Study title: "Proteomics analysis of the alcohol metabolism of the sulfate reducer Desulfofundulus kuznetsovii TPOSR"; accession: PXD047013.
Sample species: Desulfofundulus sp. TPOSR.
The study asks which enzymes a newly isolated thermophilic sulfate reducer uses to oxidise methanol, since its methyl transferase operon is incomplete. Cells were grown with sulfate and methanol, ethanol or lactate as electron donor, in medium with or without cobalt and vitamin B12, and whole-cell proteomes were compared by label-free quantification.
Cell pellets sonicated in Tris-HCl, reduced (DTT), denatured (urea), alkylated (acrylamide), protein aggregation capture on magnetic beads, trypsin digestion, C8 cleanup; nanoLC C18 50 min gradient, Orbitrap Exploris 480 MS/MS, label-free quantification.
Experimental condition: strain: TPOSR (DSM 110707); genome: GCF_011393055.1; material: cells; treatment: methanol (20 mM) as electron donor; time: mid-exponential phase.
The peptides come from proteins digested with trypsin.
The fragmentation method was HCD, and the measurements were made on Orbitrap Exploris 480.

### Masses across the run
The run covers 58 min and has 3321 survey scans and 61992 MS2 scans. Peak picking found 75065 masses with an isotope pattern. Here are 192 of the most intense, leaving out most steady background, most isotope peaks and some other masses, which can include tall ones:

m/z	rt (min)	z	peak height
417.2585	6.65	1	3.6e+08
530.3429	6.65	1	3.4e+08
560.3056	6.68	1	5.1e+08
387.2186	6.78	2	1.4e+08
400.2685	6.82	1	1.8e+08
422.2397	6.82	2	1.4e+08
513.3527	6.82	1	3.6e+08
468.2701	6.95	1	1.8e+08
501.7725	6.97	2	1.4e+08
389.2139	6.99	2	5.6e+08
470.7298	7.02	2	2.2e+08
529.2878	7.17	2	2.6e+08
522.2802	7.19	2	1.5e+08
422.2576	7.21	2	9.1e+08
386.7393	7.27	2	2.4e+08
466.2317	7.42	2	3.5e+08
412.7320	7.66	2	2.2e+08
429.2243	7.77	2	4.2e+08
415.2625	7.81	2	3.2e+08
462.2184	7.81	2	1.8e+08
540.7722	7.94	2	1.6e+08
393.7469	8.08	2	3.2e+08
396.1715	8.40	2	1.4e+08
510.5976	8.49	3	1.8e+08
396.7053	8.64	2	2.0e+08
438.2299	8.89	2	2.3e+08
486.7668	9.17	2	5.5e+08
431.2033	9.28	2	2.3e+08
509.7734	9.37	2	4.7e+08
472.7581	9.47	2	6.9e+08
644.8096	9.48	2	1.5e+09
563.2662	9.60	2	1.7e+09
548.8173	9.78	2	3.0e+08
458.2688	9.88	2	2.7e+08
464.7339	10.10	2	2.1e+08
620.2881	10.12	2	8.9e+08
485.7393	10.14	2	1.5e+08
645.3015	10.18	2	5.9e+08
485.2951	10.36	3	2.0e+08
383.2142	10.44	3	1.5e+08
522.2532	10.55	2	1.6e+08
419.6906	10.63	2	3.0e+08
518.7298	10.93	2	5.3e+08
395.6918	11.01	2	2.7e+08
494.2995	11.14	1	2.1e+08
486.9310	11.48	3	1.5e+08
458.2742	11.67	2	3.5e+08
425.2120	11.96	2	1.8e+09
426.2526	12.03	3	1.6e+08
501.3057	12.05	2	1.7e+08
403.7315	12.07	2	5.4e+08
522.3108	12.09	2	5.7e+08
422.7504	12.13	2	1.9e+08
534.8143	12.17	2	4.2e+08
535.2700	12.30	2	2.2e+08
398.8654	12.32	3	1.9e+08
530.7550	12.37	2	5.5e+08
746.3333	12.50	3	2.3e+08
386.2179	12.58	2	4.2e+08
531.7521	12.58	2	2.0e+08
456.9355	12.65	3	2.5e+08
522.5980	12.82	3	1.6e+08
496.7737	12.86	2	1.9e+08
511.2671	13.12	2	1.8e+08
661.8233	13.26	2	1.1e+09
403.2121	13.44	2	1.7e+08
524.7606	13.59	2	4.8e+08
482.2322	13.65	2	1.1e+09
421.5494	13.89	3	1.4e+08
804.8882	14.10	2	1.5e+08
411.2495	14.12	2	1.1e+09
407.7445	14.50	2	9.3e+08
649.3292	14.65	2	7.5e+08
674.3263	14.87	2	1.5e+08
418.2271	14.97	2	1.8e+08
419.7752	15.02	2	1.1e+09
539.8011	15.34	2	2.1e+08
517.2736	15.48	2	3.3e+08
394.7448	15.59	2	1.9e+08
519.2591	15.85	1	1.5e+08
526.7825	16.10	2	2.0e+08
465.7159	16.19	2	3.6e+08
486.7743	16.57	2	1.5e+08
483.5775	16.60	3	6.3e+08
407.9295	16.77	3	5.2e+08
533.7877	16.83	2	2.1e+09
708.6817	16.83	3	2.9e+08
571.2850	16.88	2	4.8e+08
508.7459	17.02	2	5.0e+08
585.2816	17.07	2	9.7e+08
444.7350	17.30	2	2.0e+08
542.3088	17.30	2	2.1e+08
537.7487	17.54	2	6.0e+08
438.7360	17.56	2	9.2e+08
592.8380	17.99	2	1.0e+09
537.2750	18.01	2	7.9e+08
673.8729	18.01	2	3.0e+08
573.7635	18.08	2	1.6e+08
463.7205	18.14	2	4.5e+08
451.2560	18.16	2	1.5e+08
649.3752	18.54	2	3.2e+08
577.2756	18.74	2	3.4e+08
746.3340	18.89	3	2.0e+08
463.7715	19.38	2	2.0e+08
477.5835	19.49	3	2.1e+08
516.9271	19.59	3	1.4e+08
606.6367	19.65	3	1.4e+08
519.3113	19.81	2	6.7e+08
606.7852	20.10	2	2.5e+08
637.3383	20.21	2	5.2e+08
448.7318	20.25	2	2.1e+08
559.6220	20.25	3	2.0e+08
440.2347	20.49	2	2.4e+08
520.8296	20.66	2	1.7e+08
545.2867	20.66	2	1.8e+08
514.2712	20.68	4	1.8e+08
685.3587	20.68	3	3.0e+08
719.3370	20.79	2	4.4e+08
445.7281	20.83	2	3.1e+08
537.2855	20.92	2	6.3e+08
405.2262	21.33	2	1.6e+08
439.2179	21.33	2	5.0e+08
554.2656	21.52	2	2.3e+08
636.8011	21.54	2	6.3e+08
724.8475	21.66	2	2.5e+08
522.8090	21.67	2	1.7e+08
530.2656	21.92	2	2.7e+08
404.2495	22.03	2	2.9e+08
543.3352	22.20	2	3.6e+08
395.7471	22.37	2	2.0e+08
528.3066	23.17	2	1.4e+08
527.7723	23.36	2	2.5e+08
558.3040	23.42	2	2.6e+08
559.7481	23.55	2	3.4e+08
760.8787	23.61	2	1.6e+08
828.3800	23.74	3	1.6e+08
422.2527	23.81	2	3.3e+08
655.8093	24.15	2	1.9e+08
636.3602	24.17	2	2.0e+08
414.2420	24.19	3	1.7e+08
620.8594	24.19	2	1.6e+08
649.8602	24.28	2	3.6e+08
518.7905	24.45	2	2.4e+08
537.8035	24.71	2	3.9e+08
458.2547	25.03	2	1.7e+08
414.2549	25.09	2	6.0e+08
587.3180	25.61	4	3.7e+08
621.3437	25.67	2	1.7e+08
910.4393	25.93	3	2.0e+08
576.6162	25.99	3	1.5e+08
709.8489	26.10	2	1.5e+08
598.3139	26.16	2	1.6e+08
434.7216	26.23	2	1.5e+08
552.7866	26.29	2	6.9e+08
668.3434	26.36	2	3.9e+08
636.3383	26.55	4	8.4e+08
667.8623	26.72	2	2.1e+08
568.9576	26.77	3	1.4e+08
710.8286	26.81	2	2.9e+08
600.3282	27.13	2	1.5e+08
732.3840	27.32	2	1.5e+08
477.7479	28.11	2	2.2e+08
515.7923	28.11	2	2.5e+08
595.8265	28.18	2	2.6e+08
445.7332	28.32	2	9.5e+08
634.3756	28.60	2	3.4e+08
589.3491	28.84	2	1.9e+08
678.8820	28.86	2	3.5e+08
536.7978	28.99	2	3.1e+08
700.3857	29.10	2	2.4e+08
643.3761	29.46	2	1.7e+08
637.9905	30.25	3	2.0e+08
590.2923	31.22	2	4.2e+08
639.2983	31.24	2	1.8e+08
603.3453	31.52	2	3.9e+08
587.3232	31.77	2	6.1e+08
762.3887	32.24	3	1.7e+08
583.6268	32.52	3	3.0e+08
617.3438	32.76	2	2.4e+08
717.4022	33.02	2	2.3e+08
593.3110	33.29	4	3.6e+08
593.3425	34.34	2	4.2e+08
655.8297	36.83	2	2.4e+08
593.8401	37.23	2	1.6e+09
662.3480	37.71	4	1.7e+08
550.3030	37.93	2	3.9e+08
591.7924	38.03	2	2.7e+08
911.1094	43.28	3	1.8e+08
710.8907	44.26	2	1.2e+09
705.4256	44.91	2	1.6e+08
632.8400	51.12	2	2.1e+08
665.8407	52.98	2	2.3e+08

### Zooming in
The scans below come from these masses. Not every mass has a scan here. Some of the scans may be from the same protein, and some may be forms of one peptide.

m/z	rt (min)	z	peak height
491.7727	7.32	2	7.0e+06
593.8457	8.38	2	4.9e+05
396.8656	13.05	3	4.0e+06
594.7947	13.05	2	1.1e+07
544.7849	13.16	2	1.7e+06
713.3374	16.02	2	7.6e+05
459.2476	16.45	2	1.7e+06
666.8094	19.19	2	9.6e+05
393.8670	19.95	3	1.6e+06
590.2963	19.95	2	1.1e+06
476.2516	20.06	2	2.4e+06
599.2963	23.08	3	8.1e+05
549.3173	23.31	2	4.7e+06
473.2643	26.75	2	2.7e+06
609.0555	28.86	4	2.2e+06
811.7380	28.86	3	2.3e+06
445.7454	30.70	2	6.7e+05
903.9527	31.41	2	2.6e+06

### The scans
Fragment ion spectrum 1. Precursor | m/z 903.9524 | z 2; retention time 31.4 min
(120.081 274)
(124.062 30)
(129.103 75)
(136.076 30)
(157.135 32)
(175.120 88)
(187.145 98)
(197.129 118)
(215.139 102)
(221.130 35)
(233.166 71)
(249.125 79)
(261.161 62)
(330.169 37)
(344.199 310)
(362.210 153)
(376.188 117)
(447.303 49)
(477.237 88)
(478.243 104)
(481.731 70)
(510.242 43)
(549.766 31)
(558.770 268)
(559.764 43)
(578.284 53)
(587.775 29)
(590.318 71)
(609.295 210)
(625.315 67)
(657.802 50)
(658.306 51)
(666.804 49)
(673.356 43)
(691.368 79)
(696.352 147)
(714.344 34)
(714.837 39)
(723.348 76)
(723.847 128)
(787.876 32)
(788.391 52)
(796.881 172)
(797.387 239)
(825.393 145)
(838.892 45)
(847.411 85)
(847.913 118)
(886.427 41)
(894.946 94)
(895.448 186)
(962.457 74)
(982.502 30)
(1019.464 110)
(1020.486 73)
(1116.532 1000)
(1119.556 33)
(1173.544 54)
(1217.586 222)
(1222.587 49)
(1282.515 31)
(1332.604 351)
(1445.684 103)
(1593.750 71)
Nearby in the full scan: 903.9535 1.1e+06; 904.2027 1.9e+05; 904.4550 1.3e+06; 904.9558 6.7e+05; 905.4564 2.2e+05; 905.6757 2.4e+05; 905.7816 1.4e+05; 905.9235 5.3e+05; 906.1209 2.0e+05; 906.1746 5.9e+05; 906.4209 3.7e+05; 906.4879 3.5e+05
Rank 1: ITFLDTPGHEAFTAMR
Confidence: confident
Source protein: Translation initiation factor IF-2 (infB, A0A1M6B4N7, Desulfofundulus thermosubterraneus)
Annotation:
120.081  imm(F)
175.120  y1
187.145  a2
197.129  b2-18
215.139  b2
221.130  internal TF-28
233.166  internal FL-28
249.125  internal TF
261.161  internal FL
330.169  internal LDT
344.199  b3-18
362.210  b3
376.188  internal FLD
477.237  internal TFLD
478.243  y4
481.731  y8^2
510.242  y9^2
549.766  y10-18^2
558.770  y10^2
590.318  b5
609.295  y11^2
625.315  y5
657.802  y12-18^2
658.306  y12-18^2 M+1
666.804  y12^2
673.356  b6-18
691.368  b6
696.352  y6
714.344  y13-18^2
714.837  y13-17^2
723.348  y13^2
723.847  y13^2 M+1
787.876  y14-18^2
796.881  y14^2
797.387  y14^2 M+1
825.393  y7
838.892  y15-17^2
847.411  y15^2
847.913  y15^2 M+1
894.946  precursor-18^2
895.448  precursor-17^2
962.457  y8
982.502  b9
1019.464  y9
1116.532  y10
1217.586  y11
1332.604  y12
1445.684  y13

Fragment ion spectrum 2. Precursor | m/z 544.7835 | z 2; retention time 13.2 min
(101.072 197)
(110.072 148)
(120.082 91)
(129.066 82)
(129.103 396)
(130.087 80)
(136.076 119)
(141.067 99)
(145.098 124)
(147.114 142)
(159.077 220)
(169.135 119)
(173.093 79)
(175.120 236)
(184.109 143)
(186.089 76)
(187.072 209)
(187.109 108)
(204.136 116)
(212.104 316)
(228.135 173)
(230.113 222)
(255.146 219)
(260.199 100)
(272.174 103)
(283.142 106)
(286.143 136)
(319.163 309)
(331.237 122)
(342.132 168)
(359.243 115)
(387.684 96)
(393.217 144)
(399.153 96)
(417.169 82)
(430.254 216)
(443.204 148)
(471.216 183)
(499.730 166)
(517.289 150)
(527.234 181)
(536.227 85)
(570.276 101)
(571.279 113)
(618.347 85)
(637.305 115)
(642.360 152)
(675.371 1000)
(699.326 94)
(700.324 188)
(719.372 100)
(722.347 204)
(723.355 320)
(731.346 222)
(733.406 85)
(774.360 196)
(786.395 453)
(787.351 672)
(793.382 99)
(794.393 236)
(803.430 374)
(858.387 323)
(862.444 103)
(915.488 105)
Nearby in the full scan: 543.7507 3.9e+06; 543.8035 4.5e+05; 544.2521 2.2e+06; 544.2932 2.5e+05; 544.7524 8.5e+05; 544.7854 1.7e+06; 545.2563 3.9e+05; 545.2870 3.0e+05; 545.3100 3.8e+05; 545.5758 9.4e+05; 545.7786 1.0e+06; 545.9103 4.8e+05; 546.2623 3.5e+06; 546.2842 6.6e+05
Rank 1: ADVQGSAEALK
Confidence: probable
Source protein: Translation initiation factor IF-2 (infB, A0A1M6B4N7, Desulfofundulus thermosubterraneus)
Annotation:
101.072  imm(Q)
129.103  y1-18
130.087  y1-17
147.114  y1
159.077  a2
187.072  b2
260.199  y2
286.143  b3
331.237  y3
393.217  y8-18^2
618.347  y6
675.371  y7
803.430  y8

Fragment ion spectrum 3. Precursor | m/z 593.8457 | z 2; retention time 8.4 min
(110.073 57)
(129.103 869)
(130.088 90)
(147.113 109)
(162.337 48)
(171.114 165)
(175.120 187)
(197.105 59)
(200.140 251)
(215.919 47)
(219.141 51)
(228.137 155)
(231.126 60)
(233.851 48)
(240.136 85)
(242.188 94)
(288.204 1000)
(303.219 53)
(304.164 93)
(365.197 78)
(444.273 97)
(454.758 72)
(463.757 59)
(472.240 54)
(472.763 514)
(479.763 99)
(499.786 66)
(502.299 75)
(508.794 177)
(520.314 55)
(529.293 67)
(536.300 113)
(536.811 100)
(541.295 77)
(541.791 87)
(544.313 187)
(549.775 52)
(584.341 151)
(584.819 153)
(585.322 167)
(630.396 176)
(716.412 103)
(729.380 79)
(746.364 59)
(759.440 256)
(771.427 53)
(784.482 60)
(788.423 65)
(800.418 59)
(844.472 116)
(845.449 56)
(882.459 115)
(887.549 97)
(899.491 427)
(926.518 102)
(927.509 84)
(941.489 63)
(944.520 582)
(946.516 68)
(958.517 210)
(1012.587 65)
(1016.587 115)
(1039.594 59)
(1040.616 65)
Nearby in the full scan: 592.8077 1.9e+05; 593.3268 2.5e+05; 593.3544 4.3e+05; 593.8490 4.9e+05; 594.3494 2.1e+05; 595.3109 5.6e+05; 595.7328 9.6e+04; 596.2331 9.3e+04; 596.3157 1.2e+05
Rank 1: VAEKEKVDIR
Confidence: confident
Source protein: Translation initiation factor IF-2 (infB, A0A1M6B4N7, Desulfofundulus thermosubterraneus)
Annotation:
171.114  b2
175.120  y1
288.204  y2
444.273  y7^2
499.786  y8-18^2
502.299  y4
508.794  y8^2
544.313  y9^2
630.396  y5
759.440  y6
882.459  b8-17
899.491  b8
1012.587  b9
1016.587  y8

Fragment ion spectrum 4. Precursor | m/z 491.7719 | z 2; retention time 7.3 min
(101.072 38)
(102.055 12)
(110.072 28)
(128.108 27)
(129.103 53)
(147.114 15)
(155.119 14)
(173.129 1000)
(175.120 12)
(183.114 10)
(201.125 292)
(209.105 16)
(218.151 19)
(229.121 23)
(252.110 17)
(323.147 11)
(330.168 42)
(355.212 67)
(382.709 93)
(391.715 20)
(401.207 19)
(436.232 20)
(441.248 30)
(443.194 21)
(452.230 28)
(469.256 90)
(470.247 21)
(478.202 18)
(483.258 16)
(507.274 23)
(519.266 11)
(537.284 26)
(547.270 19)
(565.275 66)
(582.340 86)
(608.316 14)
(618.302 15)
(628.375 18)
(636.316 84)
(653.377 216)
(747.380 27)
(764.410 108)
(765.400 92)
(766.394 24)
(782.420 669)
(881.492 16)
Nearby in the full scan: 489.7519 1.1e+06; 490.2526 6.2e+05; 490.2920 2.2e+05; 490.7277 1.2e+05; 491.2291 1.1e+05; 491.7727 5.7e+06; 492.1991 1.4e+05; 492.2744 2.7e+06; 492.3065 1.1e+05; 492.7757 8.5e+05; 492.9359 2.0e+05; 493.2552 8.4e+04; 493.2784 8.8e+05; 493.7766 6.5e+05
Rank 1: TVEAINHAK
Confidence: confident
Source protein: Translation initiation factor IF-2 (infB, A0A1M6B4N7, Desulfofundulus thermosubterraneus)
Annotation:
102.055  imm(E)
110.072  imm(H)
129.103  y1-18
147.114  y1
173.129  a2
183.114  b2-18
201.125  b2
209.105  internal HA
218.151  y2
229.121  internal VE
252.110  internal NH
323.147  internal NHA
330.168  b3
355.212  y3
382.709  y7-18^2
391.715  y7^2
401.207  b4
436.232  internal AINH
441.248  y8^2
452.230  y4-17
469.256  y4
483.258  precursor-17^2
582.340  y5
653.377  y6
747.380  b7-18
764.410  y7-18
765.400  b7
782.420  y7
881.492  y8

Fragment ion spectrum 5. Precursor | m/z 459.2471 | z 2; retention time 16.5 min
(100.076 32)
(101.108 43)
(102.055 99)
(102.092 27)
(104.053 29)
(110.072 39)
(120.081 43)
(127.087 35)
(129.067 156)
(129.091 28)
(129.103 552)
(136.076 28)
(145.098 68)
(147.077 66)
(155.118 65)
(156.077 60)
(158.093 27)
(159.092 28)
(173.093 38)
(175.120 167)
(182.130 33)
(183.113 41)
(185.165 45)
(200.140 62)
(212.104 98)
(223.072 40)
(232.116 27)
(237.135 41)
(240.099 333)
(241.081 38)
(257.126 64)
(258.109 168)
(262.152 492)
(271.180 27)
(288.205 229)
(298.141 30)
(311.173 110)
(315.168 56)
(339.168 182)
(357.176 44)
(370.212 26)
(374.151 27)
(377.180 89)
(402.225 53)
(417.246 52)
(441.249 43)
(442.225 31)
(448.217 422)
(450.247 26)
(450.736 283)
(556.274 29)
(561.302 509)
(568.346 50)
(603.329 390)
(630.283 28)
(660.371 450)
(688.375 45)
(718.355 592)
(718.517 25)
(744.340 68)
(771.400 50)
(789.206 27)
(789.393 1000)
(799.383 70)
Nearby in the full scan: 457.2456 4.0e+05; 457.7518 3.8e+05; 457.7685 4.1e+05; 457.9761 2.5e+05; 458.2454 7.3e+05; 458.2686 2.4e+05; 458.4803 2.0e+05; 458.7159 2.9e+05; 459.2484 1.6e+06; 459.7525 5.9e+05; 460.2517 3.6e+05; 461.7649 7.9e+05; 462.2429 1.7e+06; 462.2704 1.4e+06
Rank 1: KADWELR
Confidence: confident
Source protein: Outer membrane efflux protein (SAMN02745219_02158, A0A1M6HZX0, Desulfofundulus thermosubterraneus)
Annotation:
101.108  a1
102.055  imm(E)
158.093  y1-17
159.092  imm(W)
175.120  y1
182.130  b2-18
183.113  b2-17
200.140  b2
271.180  y2-17
288.205  y2
298.141  b3-17
315.168  b3
417.246  y3
450.247  precursor-18^2
450.736  precursor-17^2
603.329  y4
718.355  y5
789.393  y6

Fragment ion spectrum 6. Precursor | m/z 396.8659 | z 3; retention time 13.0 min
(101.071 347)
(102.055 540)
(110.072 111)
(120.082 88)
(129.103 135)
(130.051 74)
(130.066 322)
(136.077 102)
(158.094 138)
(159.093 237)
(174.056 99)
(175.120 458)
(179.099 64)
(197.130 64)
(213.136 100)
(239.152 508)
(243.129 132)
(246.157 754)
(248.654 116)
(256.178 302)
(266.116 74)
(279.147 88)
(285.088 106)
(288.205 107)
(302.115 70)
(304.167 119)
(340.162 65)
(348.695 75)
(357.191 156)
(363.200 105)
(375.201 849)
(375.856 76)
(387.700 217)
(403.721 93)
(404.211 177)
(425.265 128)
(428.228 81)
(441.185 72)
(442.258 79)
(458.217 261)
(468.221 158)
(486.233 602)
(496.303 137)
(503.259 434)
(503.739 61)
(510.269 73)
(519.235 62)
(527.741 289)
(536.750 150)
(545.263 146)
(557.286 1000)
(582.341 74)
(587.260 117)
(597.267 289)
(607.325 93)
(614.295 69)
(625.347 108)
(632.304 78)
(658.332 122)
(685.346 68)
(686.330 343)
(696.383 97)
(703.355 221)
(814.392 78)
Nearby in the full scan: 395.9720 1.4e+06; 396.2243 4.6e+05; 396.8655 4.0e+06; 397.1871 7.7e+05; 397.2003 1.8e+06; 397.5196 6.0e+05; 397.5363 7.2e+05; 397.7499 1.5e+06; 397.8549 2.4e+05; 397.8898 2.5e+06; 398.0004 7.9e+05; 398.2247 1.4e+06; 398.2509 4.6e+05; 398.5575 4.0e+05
Rank 1: RREDQEEAR
Confidence: confident
Source protein: DEAD/DEAH box helicase (GFC01_00860, A0A6N7INE7, Desulfofundulus thermobenzoicus)
Annotation:
101.071  imm(Q)
102.055  imm(E)
158.094  y1-17
175.120  y1
179.099  y3-18^2
246.157  y2
279.147  b4^2
357.191  y3-18
375.201  y3
442.258  b3
486.233  y4-18
557.286  b4
614.295  y5-18
632.304  y5
685.346  b5
814.392  b6

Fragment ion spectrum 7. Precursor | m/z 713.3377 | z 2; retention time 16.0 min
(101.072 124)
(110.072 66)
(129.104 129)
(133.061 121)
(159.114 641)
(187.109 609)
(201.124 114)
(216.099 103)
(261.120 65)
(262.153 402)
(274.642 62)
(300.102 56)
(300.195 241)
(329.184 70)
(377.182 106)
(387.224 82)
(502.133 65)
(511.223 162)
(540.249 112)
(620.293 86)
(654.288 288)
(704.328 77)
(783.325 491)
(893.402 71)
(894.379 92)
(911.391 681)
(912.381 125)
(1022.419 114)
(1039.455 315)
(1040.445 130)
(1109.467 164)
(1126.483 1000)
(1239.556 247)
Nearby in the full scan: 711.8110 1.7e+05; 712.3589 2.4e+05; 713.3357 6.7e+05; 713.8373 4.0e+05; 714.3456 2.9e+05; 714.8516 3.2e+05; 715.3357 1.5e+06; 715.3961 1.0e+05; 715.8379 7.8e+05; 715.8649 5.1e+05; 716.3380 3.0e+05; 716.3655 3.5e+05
Rank 1: SVLSQQENYDSR
Confidence: confident
Source protein: RNA polymerase, sigma 54 subunit, RpoN/SigL (SAMN02745219_00589, A0A1M6C491, Desulfofundulus thermosubterraneus)
Annotation:
101.072  imm(Q)
159.114  a2
187.109  b2
201.124  internal LS
216.099  internal SQ
262.153  y2
300.195  b3
329.184  internal LSQ
377.182  y3
387.224  b4
511.223  y8-18^2
540.249  y4
620.293  y10^2
654.288  y5
704.328  precursor-18^2
783.325  y6
894.379  y7-17
911.391  y7
1022.419  y8-17
1039.455  y8
1109.467  y9-17
1126.483  y9
1239.556  y10

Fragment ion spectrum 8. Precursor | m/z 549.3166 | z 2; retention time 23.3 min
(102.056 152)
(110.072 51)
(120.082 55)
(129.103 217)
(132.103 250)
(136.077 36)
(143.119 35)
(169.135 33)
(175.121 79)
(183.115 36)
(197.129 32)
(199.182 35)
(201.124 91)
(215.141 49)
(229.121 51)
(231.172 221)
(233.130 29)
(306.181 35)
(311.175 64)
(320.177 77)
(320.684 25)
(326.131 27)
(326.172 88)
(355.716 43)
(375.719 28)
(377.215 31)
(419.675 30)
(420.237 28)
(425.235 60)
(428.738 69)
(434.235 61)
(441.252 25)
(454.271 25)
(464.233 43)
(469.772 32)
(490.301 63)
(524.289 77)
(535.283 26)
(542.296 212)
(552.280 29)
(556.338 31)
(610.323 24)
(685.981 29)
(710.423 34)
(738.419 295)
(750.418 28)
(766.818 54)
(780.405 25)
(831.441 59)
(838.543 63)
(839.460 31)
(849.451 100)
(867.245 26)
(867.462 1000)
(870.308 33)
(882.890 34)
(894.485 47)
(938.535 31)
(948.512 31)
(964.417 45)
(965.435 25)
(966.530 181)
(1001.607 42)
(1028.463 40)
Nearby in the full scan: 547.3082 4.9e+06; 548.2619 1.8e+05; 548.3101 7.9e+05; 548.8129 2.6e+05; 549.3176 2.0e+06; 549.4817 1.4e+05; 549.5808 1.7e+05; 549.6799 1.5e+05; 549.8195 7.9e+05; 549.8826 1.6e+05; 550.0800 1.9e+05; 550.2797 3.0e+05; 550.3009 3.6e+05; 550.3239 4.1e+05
Rank 1: KAGPSTPVEVL
Confidence: confident
Source protein: Translation initiation factor IF-2 (infB, A0A1M6B4N7, Desulfofundulus thermosubterraneus)
Annotation:
102.056  imm(E)
132.103  y1
169.135  internal PV-28
183.115  b2-17
197.129  internal PV
201.124  internal VE-28
229.121  internal VE
231.172  y2
311.175  b7-18^2
320.177  b7^2
326.172  internal PVE
434.235  b9^2
441.252  b5
524.289  b6-18
542.296  b6
556.338  y5
710.423  a8
738.419  b8
849.451  b9-18
867.462  b9
938.535  a10
948.512  b10-18
966.530  b10

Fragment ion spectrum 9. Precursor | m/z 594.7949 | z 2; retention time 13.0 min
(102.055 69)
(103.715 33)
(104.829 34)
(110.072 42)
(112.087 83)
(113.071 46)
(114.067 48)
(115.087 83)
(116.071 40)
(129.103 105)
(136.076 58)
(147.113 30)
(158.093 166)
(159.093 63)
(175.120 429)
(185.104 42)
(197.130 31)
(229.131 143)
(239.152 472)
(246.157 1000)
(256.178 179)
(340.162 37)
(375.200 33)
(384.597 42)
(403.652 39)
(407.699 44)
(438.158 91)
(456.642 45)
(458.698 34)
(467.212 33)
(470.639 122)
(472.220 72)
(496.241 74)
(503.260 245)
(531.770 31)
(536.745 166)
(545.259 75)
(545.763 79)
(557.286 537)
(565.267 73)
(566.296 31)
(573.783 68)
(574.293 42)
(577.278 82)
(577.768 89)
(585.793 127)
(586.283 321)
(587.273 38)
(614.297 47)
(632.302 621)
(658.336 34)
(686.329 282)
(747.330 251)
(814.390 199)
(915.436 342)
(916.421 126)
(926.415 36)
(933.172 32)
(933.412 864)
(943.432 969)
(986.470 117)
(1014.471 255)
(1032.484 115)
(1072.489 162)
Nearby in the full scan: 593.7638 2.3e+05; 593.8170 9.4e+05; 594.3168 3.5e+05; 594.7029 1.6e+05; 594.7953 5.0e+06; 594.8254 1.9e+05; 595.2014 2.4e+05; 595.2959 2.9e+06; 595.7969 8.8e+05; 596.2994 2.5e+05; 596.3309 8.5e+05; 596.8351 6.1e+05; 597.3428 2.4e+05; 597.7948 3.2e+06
The same neutral mass as scan 6, at another charge and at about the same time. Recurring here: scan 6's b4, b6, y1, y2, y3 and y5.
Rank 1: RREDQEEAR
Confidence: probable
Source protein: DEAD/DEAH box helicase (GFC01_00860, A0A6N7INE7, Desulfofundulus thermobenzoicus)
Annotation:
102.055  imm(E)
112.087  imm(R-17)
158.093  y1-17
175.120  y1
229.131  y2-17
246.157  y2
375.200  y3
407.699  b6^2
472.220  b7^2
557.286  b4
585.793  precursor-18^2
586.283  precursor-17^2
614.297  y5-18
632.302  y5
747.330  y6
814.390  b6
915.436  a7
926.415  b7-17
943.432  b7
986.470  a8
1014.471  b8
1032.484  y8

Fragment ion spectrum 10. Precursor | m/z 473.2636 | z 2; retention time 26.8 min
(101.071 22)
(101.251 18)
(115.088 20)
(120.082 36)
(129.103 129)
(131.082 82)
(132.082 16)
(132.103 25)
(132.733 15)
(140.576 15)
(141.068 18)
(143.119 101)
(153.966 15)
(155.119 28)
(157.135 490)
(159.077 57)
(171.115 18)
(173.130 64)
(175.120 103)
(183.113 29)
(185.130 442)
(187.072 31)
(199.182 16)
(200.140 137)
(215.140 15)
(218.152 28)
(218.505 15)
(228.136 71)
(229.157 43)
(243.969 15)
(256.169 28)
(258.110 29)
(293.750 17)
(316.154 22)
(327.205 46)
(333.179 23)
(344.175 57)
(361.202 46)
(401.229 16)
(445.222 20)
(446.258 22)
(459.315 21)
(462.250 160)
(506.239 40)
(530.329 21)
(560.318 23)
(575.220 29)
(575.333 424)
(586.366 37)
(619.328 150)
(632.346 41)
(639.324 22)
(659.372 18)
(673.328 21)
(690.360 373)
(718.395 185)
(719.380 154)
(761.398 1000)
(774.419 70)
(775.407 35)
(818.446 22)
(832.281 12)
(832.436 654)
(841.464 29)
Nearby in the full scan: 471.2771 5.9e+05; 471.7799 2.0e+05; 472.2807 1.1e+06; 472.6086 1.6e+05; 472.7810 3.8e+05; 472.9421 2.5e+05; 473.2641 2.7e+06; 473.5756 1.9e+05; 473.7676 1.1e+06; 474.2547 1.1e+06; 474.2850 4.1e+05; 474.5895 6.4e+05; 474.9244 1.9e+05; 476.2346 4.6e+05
Rank 1: LAADLTWR
Confidence: confident
Source protein: Outer membrane efflux protein (SAMN02745219_02158, A0A1M6HZX0, Desulfofundulus thermosubterraneus)
Annotation:
157.135  a2
159.077  internal AD-28
175.120  y1
185.130  b2
187.072  internal AD
215.140  internal LT
256.169  b3
258.110  internal AAD
344.175  y2-17
361.202  y2
445.222  y3-17
462.250  y3
575.333  y4
673.328  y5-17
690.360  y5
761.398  y6
832.436  y7

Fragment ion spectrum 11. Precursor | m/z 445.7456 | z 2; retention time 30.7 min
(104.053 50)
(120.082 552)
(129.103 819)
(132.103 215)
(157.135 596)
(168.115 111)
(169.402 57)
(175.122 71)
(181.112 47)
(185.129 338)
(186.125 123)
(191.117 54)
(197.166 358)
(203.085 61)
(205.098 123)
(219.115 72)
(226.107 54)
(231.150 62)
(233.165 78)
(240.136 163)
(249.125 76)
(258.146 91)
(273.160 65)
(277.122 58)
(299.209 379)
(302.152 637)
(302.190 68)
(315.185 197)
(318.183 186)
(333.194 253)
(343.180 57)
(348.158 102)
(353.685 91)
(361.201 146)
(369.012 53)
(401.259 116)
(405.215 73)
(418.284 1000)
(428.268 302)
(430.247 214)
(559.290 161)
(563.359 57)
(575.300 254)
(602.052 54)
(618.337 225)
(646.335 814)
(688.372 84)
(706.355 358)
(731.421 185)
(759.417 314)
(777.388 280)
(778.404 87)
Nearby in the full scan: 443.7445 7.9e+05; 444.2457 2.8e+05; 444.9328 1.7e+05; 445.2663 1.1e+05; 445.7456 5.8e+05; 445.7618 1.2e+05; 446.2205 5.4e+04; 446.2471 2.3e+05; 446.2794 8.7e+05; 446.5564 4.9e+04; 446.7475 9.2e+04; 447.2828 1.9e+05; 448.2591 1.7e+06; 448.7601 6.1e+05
Rank 1: LAFEKPW
Confidence: confident
Source protein: Outer membrane efflux protein (SAMN02745219_02158, A0A1M6HZX0, Desulfofundulus thermosubterraneus)
Annotation:
120.082  imm(F)
157.135  a2
185.129  b2
205.098  y1
302.152  y2
348.158  internal AFE
353.685  y5^2
405.215  internal FEK
430.247  y3
559.290  y4
706.355  y5
777.388  y6

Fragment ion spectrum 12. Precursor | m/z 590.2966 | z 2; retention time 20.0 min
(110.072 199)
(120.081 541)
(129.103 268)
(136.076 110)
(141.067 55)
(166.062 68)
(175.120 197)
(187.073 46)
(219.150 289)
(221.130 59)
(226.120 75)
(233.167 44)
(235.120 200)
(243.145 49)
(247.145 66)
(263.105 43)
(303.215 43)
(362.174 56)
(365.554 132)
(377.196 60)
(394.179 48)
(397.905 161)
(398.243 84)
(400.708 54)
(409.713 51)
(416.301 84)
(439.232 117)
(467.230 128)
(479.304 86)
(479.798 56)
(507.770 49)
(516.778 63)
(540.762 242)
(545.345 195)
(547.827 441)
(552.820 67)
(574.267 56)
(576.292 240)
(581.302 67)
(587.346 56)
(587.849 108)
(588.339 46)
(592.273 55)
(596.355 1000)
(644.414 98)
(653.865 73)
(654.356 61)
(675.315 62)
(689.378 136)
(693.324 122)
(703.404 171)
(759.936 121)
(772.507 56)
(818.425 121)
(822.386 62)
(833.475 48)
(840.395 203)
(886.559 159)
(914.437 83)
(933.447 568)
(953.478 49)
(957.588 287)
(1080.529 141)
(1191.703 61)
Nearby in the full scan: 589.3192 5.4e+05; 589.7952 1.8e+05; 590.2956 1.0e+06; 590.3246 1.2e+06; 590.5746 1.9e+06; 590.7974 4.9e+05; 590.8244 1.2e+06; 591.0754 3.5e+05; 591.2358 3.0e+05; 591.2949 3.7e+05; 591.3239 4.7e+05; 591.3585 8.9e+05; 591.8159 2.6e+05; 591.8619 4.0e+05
Rank 1: VFDELHTYR
Confidence: confident
Source protein: DEAD/DEAH box helicase (GFC01_00860, A0A6N7INE7, Desulfofundulus thermobenzoicus)
Annotation:
110.072  imm(H)
120.081  imm(F)
136.076  imm(Y)
175.120  y1
219.150  a2
247.145  b2
362.174  b3
400.708  y6-18^2
409.713  y6^2
439.232  y3
467.230  y7^2
540.762  y8^2
576.292  y4
689.378  y5
818.425  y6
933.447  y7

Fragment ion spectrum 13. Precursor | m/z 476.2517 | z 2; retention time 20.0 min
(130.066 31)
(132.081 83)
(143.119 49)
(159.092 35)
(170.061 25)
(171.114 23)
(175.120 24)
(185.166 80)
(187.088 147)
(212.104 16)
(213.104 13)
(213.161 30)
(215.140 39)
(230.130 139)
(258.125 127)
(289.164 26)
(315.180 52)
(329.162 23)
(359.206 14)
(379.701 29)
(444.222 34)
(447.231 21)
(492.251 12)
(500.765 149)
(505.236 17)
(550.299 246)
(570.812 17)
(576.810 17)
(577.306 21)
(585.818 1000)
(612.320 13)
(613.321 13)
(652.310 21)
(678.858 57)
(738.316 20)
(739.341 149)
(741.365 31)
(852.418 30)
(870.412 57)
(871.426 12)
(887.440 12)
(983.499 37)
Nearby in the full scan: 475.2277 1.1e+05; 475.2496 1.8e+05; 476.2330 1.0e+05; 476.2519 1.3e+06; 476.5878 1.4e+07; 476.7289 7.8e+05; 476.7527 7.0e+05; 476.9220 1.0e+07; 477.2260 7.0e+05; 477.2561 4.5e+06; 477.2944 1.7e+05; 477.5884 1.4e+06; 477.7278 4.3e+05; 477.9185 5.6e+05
Rank 1: VLSFTDNR
Confidence: probable
Source protein: DEAD/DEAH box helicase (GFC01_00860, A0A6N7INE7, Desulfofundulus thermobenzoicus)
Annotation:
175.120  y1
185.166  a2
213.161  b2
289.164  y2
505.236  y4
652.310  y5
739.341  y6
852.418  y7

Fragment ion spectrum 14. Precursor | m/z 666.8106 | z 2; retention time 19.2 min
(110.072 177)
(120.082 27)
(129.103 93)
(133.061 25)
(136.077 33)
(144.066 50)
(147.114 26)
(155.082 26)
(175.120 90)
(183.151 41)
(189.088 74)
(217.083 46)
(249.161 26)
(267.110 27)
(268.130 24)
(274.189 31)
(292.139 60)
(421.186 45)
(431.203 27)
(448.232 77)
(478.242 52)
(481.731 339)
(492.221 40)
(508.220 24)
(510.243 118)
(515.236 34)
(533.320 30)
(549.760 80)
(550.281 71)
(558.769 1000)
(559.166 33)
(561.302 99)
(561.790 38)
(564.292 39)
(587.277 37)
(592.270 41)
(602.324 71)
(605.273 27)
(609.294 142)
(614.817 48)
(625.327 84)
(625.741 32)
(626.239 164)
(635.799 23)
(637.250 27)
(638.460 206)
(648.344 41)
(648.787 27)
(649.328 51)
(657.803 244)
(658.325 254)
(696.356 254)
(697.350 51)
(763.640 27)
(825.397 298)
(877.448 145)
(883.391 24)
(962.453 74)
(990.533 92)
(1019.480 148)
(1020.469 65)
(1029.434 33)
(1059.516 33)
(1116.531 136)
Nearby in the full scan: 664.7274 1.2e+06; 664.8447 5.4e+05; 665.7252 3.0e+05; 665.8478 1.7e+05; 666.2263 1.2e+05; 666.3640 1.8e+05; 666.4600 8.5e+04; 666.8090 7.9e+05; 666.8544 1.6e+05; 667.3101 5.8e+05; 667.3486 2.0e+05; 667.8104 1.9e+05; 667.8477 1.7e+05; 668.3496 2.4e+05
Compared with scan 1, the neutral mass is about 474.28 Da lighter. Recurring here: that scan's y7, y8, y8^2, y9, y9^2, y10, y10^2 and y11^2. Shifted by that mass: scan 1's b6 to 217.083 (b2 here), b9 to 508.220 (b5 here).
Rank 1: DTPGHEAFTAMR
Confidence: confident
Source protein: Translation initiation factor IF-2 (infB, A0A1M6B4N7, Desulfofundulus thermosubterraneus)
Annotation:
110.072  imm(H)
120.082  imm(F)
155.082  internal PG
175.120  y1
189.088  a2
217.083  b2
267.110  internal HE
292.139  internal PGH
421.186  internal PGHE
478.242  y4
481.731  y8^2
492.221  internal PGHEA
508.220  b5
510.243  y9^2
549.760  y10-18^2
558.769  y10^2
609.294  y11^2
657.803  precursor-18^2
696.356  y6
825.397  y7
962.453  y8
1019.480  y9
1116.531  y10

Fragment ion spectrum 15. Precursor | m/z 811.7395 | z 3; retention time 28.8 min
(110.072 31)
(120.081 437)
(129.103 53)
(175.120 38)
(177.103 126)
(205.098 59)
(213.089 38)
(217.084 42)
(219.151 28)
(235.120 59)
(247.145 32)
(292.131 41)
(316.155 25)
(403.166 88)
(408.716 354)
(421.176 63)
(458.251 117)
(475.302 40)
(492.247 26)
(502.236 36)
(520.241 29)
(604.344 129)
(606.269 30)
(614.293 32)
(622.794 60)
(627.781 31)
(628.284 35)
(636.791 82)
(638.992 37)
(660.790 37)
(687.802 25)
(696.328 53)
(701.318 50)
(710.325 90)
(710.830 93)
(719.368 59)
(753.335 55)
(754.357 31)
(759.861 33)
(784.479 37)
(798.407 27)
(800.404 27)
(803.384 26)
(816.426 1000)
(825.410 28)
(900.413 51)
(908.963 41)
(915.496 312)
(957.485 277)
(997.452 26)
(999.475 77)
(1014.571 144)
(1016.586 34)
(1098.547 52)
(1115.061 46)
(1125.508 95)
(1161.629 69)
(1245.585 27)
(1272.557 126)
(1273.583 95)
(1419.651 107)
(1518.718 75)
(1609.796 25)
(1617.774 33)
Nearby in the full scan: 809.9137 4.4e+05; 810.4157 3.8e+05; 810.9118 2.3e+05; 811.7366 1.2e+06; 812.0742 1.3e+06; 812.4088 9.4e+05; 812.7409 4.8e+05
Rank 1: GFSEVPHAGDQFFVVPDEKTAR
Confidence: confident
Source protein: Translation initiation factor IF-2 (infB, A0A1M6B4N7, Desulfofundulus thermosubterraneus)
Annotation:
110.072  imm(H)
120.081  imm(F)
175.120  y1
177.103  a2
205.098  b2
213.089  internal PD
217.084  internal SE
219.151  internal FV-28
235.120  internal PH
247.145  internal FV
292.131  b3
316.155  internal SEV
403.166  b4-18
408.716  y7^2
421.176  b4
458.251  y8^2
475.302  y4
492.247  a5
502.236  b5-18
520.241  b5
604.344  y5
606.269  internal PHAGDQ
627.781  b12-18^2
628.284  b12-17^2
636.791  b12^2
701.318  b13-18^2
710.325  b13^2
710.830  b13^2 M+1
719.368  y6
754.357  b7
759.861  b14^2
798.407  y7-18
816.426  y7
908.963  y16^2
915.496  y8
957.485  y17^2
997.452  b10
1014.571  y9
1115.061  y20^2
1125.508  b11
1161.629  y10
1272.557  b12
1419.651  b13
1518.718  b14
1617.774  b15

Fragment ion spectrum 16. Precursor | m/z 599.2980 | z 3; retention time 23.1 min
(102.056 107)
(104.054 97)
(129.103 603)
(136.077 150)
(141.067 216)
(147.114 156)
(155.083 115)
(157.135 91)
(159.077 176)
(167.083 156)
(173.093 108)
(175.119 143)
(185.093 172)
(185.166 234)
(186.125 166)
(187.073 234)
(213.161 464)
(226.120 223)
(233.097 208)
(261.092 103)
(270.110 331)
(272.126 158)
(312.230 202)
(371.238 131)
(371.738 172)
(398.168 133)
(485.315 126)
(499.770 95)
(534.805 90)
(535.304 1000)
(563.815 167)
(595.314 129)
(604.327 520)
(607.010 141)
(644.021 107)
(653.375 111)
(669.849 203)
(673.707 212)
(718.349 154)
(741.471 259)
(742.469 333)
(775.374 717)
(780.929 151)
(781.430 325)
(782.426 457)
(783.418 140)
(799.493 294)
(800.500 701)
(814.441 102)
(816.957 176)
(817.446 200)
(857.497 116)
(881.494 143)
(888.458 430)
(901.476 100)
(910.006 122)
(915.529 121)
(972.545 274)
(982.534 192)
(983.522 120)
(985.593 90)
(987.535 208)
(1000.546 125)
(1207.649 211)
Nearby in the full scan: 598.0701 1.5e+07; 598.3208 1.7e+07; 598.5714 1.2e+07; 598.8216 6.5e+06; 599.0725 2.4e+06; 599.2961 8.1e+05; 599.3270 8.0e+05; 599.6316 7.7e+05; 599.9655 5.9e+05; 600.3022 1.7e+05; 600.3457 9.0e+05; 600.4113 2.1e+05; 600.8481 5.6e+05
Against scan 4, this peptide measures about 813.34 Da heavier. The peaks in common include scan 4's y1, y6, y7 and y8.
Rank 1: ADDGVMPQTVEAINHAK
Confidence: confident
Source protein: Translation initiation factor IF-2 (infB, A0A1M6B4N7, Desulfofundulus thermosubterraneus)
Annotation:
102.056  imm(E)
104.054  imm(M)
129.103  y1-18
147.114  y1
159.077  a2
187.073  b2
604.327  y11^2
653.375  y6
669.849  y12^2
782.426  y7
881.494  y8
982.534  y9
1207.649  y11

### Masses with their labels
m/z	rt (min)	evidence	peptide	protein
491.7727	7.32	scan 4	TVEAINHAK	infB
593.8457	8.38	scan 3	VAEKEKVDIR	infB
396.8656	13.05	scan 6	RREDQEEAR	DEAD/DEAH box helicase (A0A6N7INE7)
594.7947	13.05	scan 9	RREDQEEAR	DEAD/DEAH box helicase (A0A6N7INE7)
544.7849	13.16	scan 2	ADVQGSAEALK	infB
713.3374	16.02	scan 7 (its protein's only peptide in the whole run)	SVLSQQENYDSR	RNA polymerase, sigma 54 subunit, RpoN/SigL (A0A1M6C491) (rests on one peptide)
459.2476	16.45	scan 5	KADWELR	Outer membrane efflux protein (A0A1M6HZX0)
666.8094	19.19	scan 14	DTPGHEAFTAMR	infB
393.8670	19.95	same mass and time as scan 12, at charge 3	VFDELHTYR	DEAD/DEAH box helicase (A0A6N7INE7)
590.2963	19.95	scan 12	VFDELHTYR	DEAD/DEAH box helicase (A0A6N7INE7)
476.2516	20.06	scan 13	VLSFTDNR	DEAD/DEAH box helicase (A0A6N7INE7)
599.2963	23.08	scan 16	ADDGVMPQTVEAINHAK	infB
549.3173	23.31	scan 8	KAGPSTPVEVL	infB
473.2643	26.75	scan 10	LAADLTWR	Outer membrane efflux protein (A0A1M6HZX0)
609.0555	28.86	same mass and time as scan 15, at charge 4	GFSEVPHAGDQFFVVPDEKTAR	infB
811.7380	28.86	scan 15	GFSEVPHAGDQFFVVPDEKTAR	infB
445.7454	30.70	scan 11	LAFEKPW	Outer membrane efflux protein (A0A1M6HZX0)
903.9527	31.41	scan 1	ITFLDTPGHEAFTAMR	infB

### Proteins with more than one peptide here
- Scans 1, 2, 3, 4, 8, 14, 15 and 16: 8 peptides of Translation initiation factor IF-2 (infB, A0A1M6B4N7, Desulfofundulus thermosubterraneus). These scans cover residues 400-415, 431-447, 579-611, 656-666 and 718-727 of its 851 residues.
- Scans 5, 10 and 11: 3 peptides of Outer membrane efflux protein (SAMN02745219_02158, A0A1M6HZX0, Desulfofundulus thermosubterraneus). These scans cover residues 88-95, 135-141 and 349-355 of its 378 residues.
- Scans 6, 9, 12 and 13: 3 peptides of DEAD/DEAH box helicase (GFC01_00860, A0A6N7INE7, Desulfofundulus thermobenzoicus). These scans cover residues 207-215, 594-601 and 1142-1150 of its 1671 residues.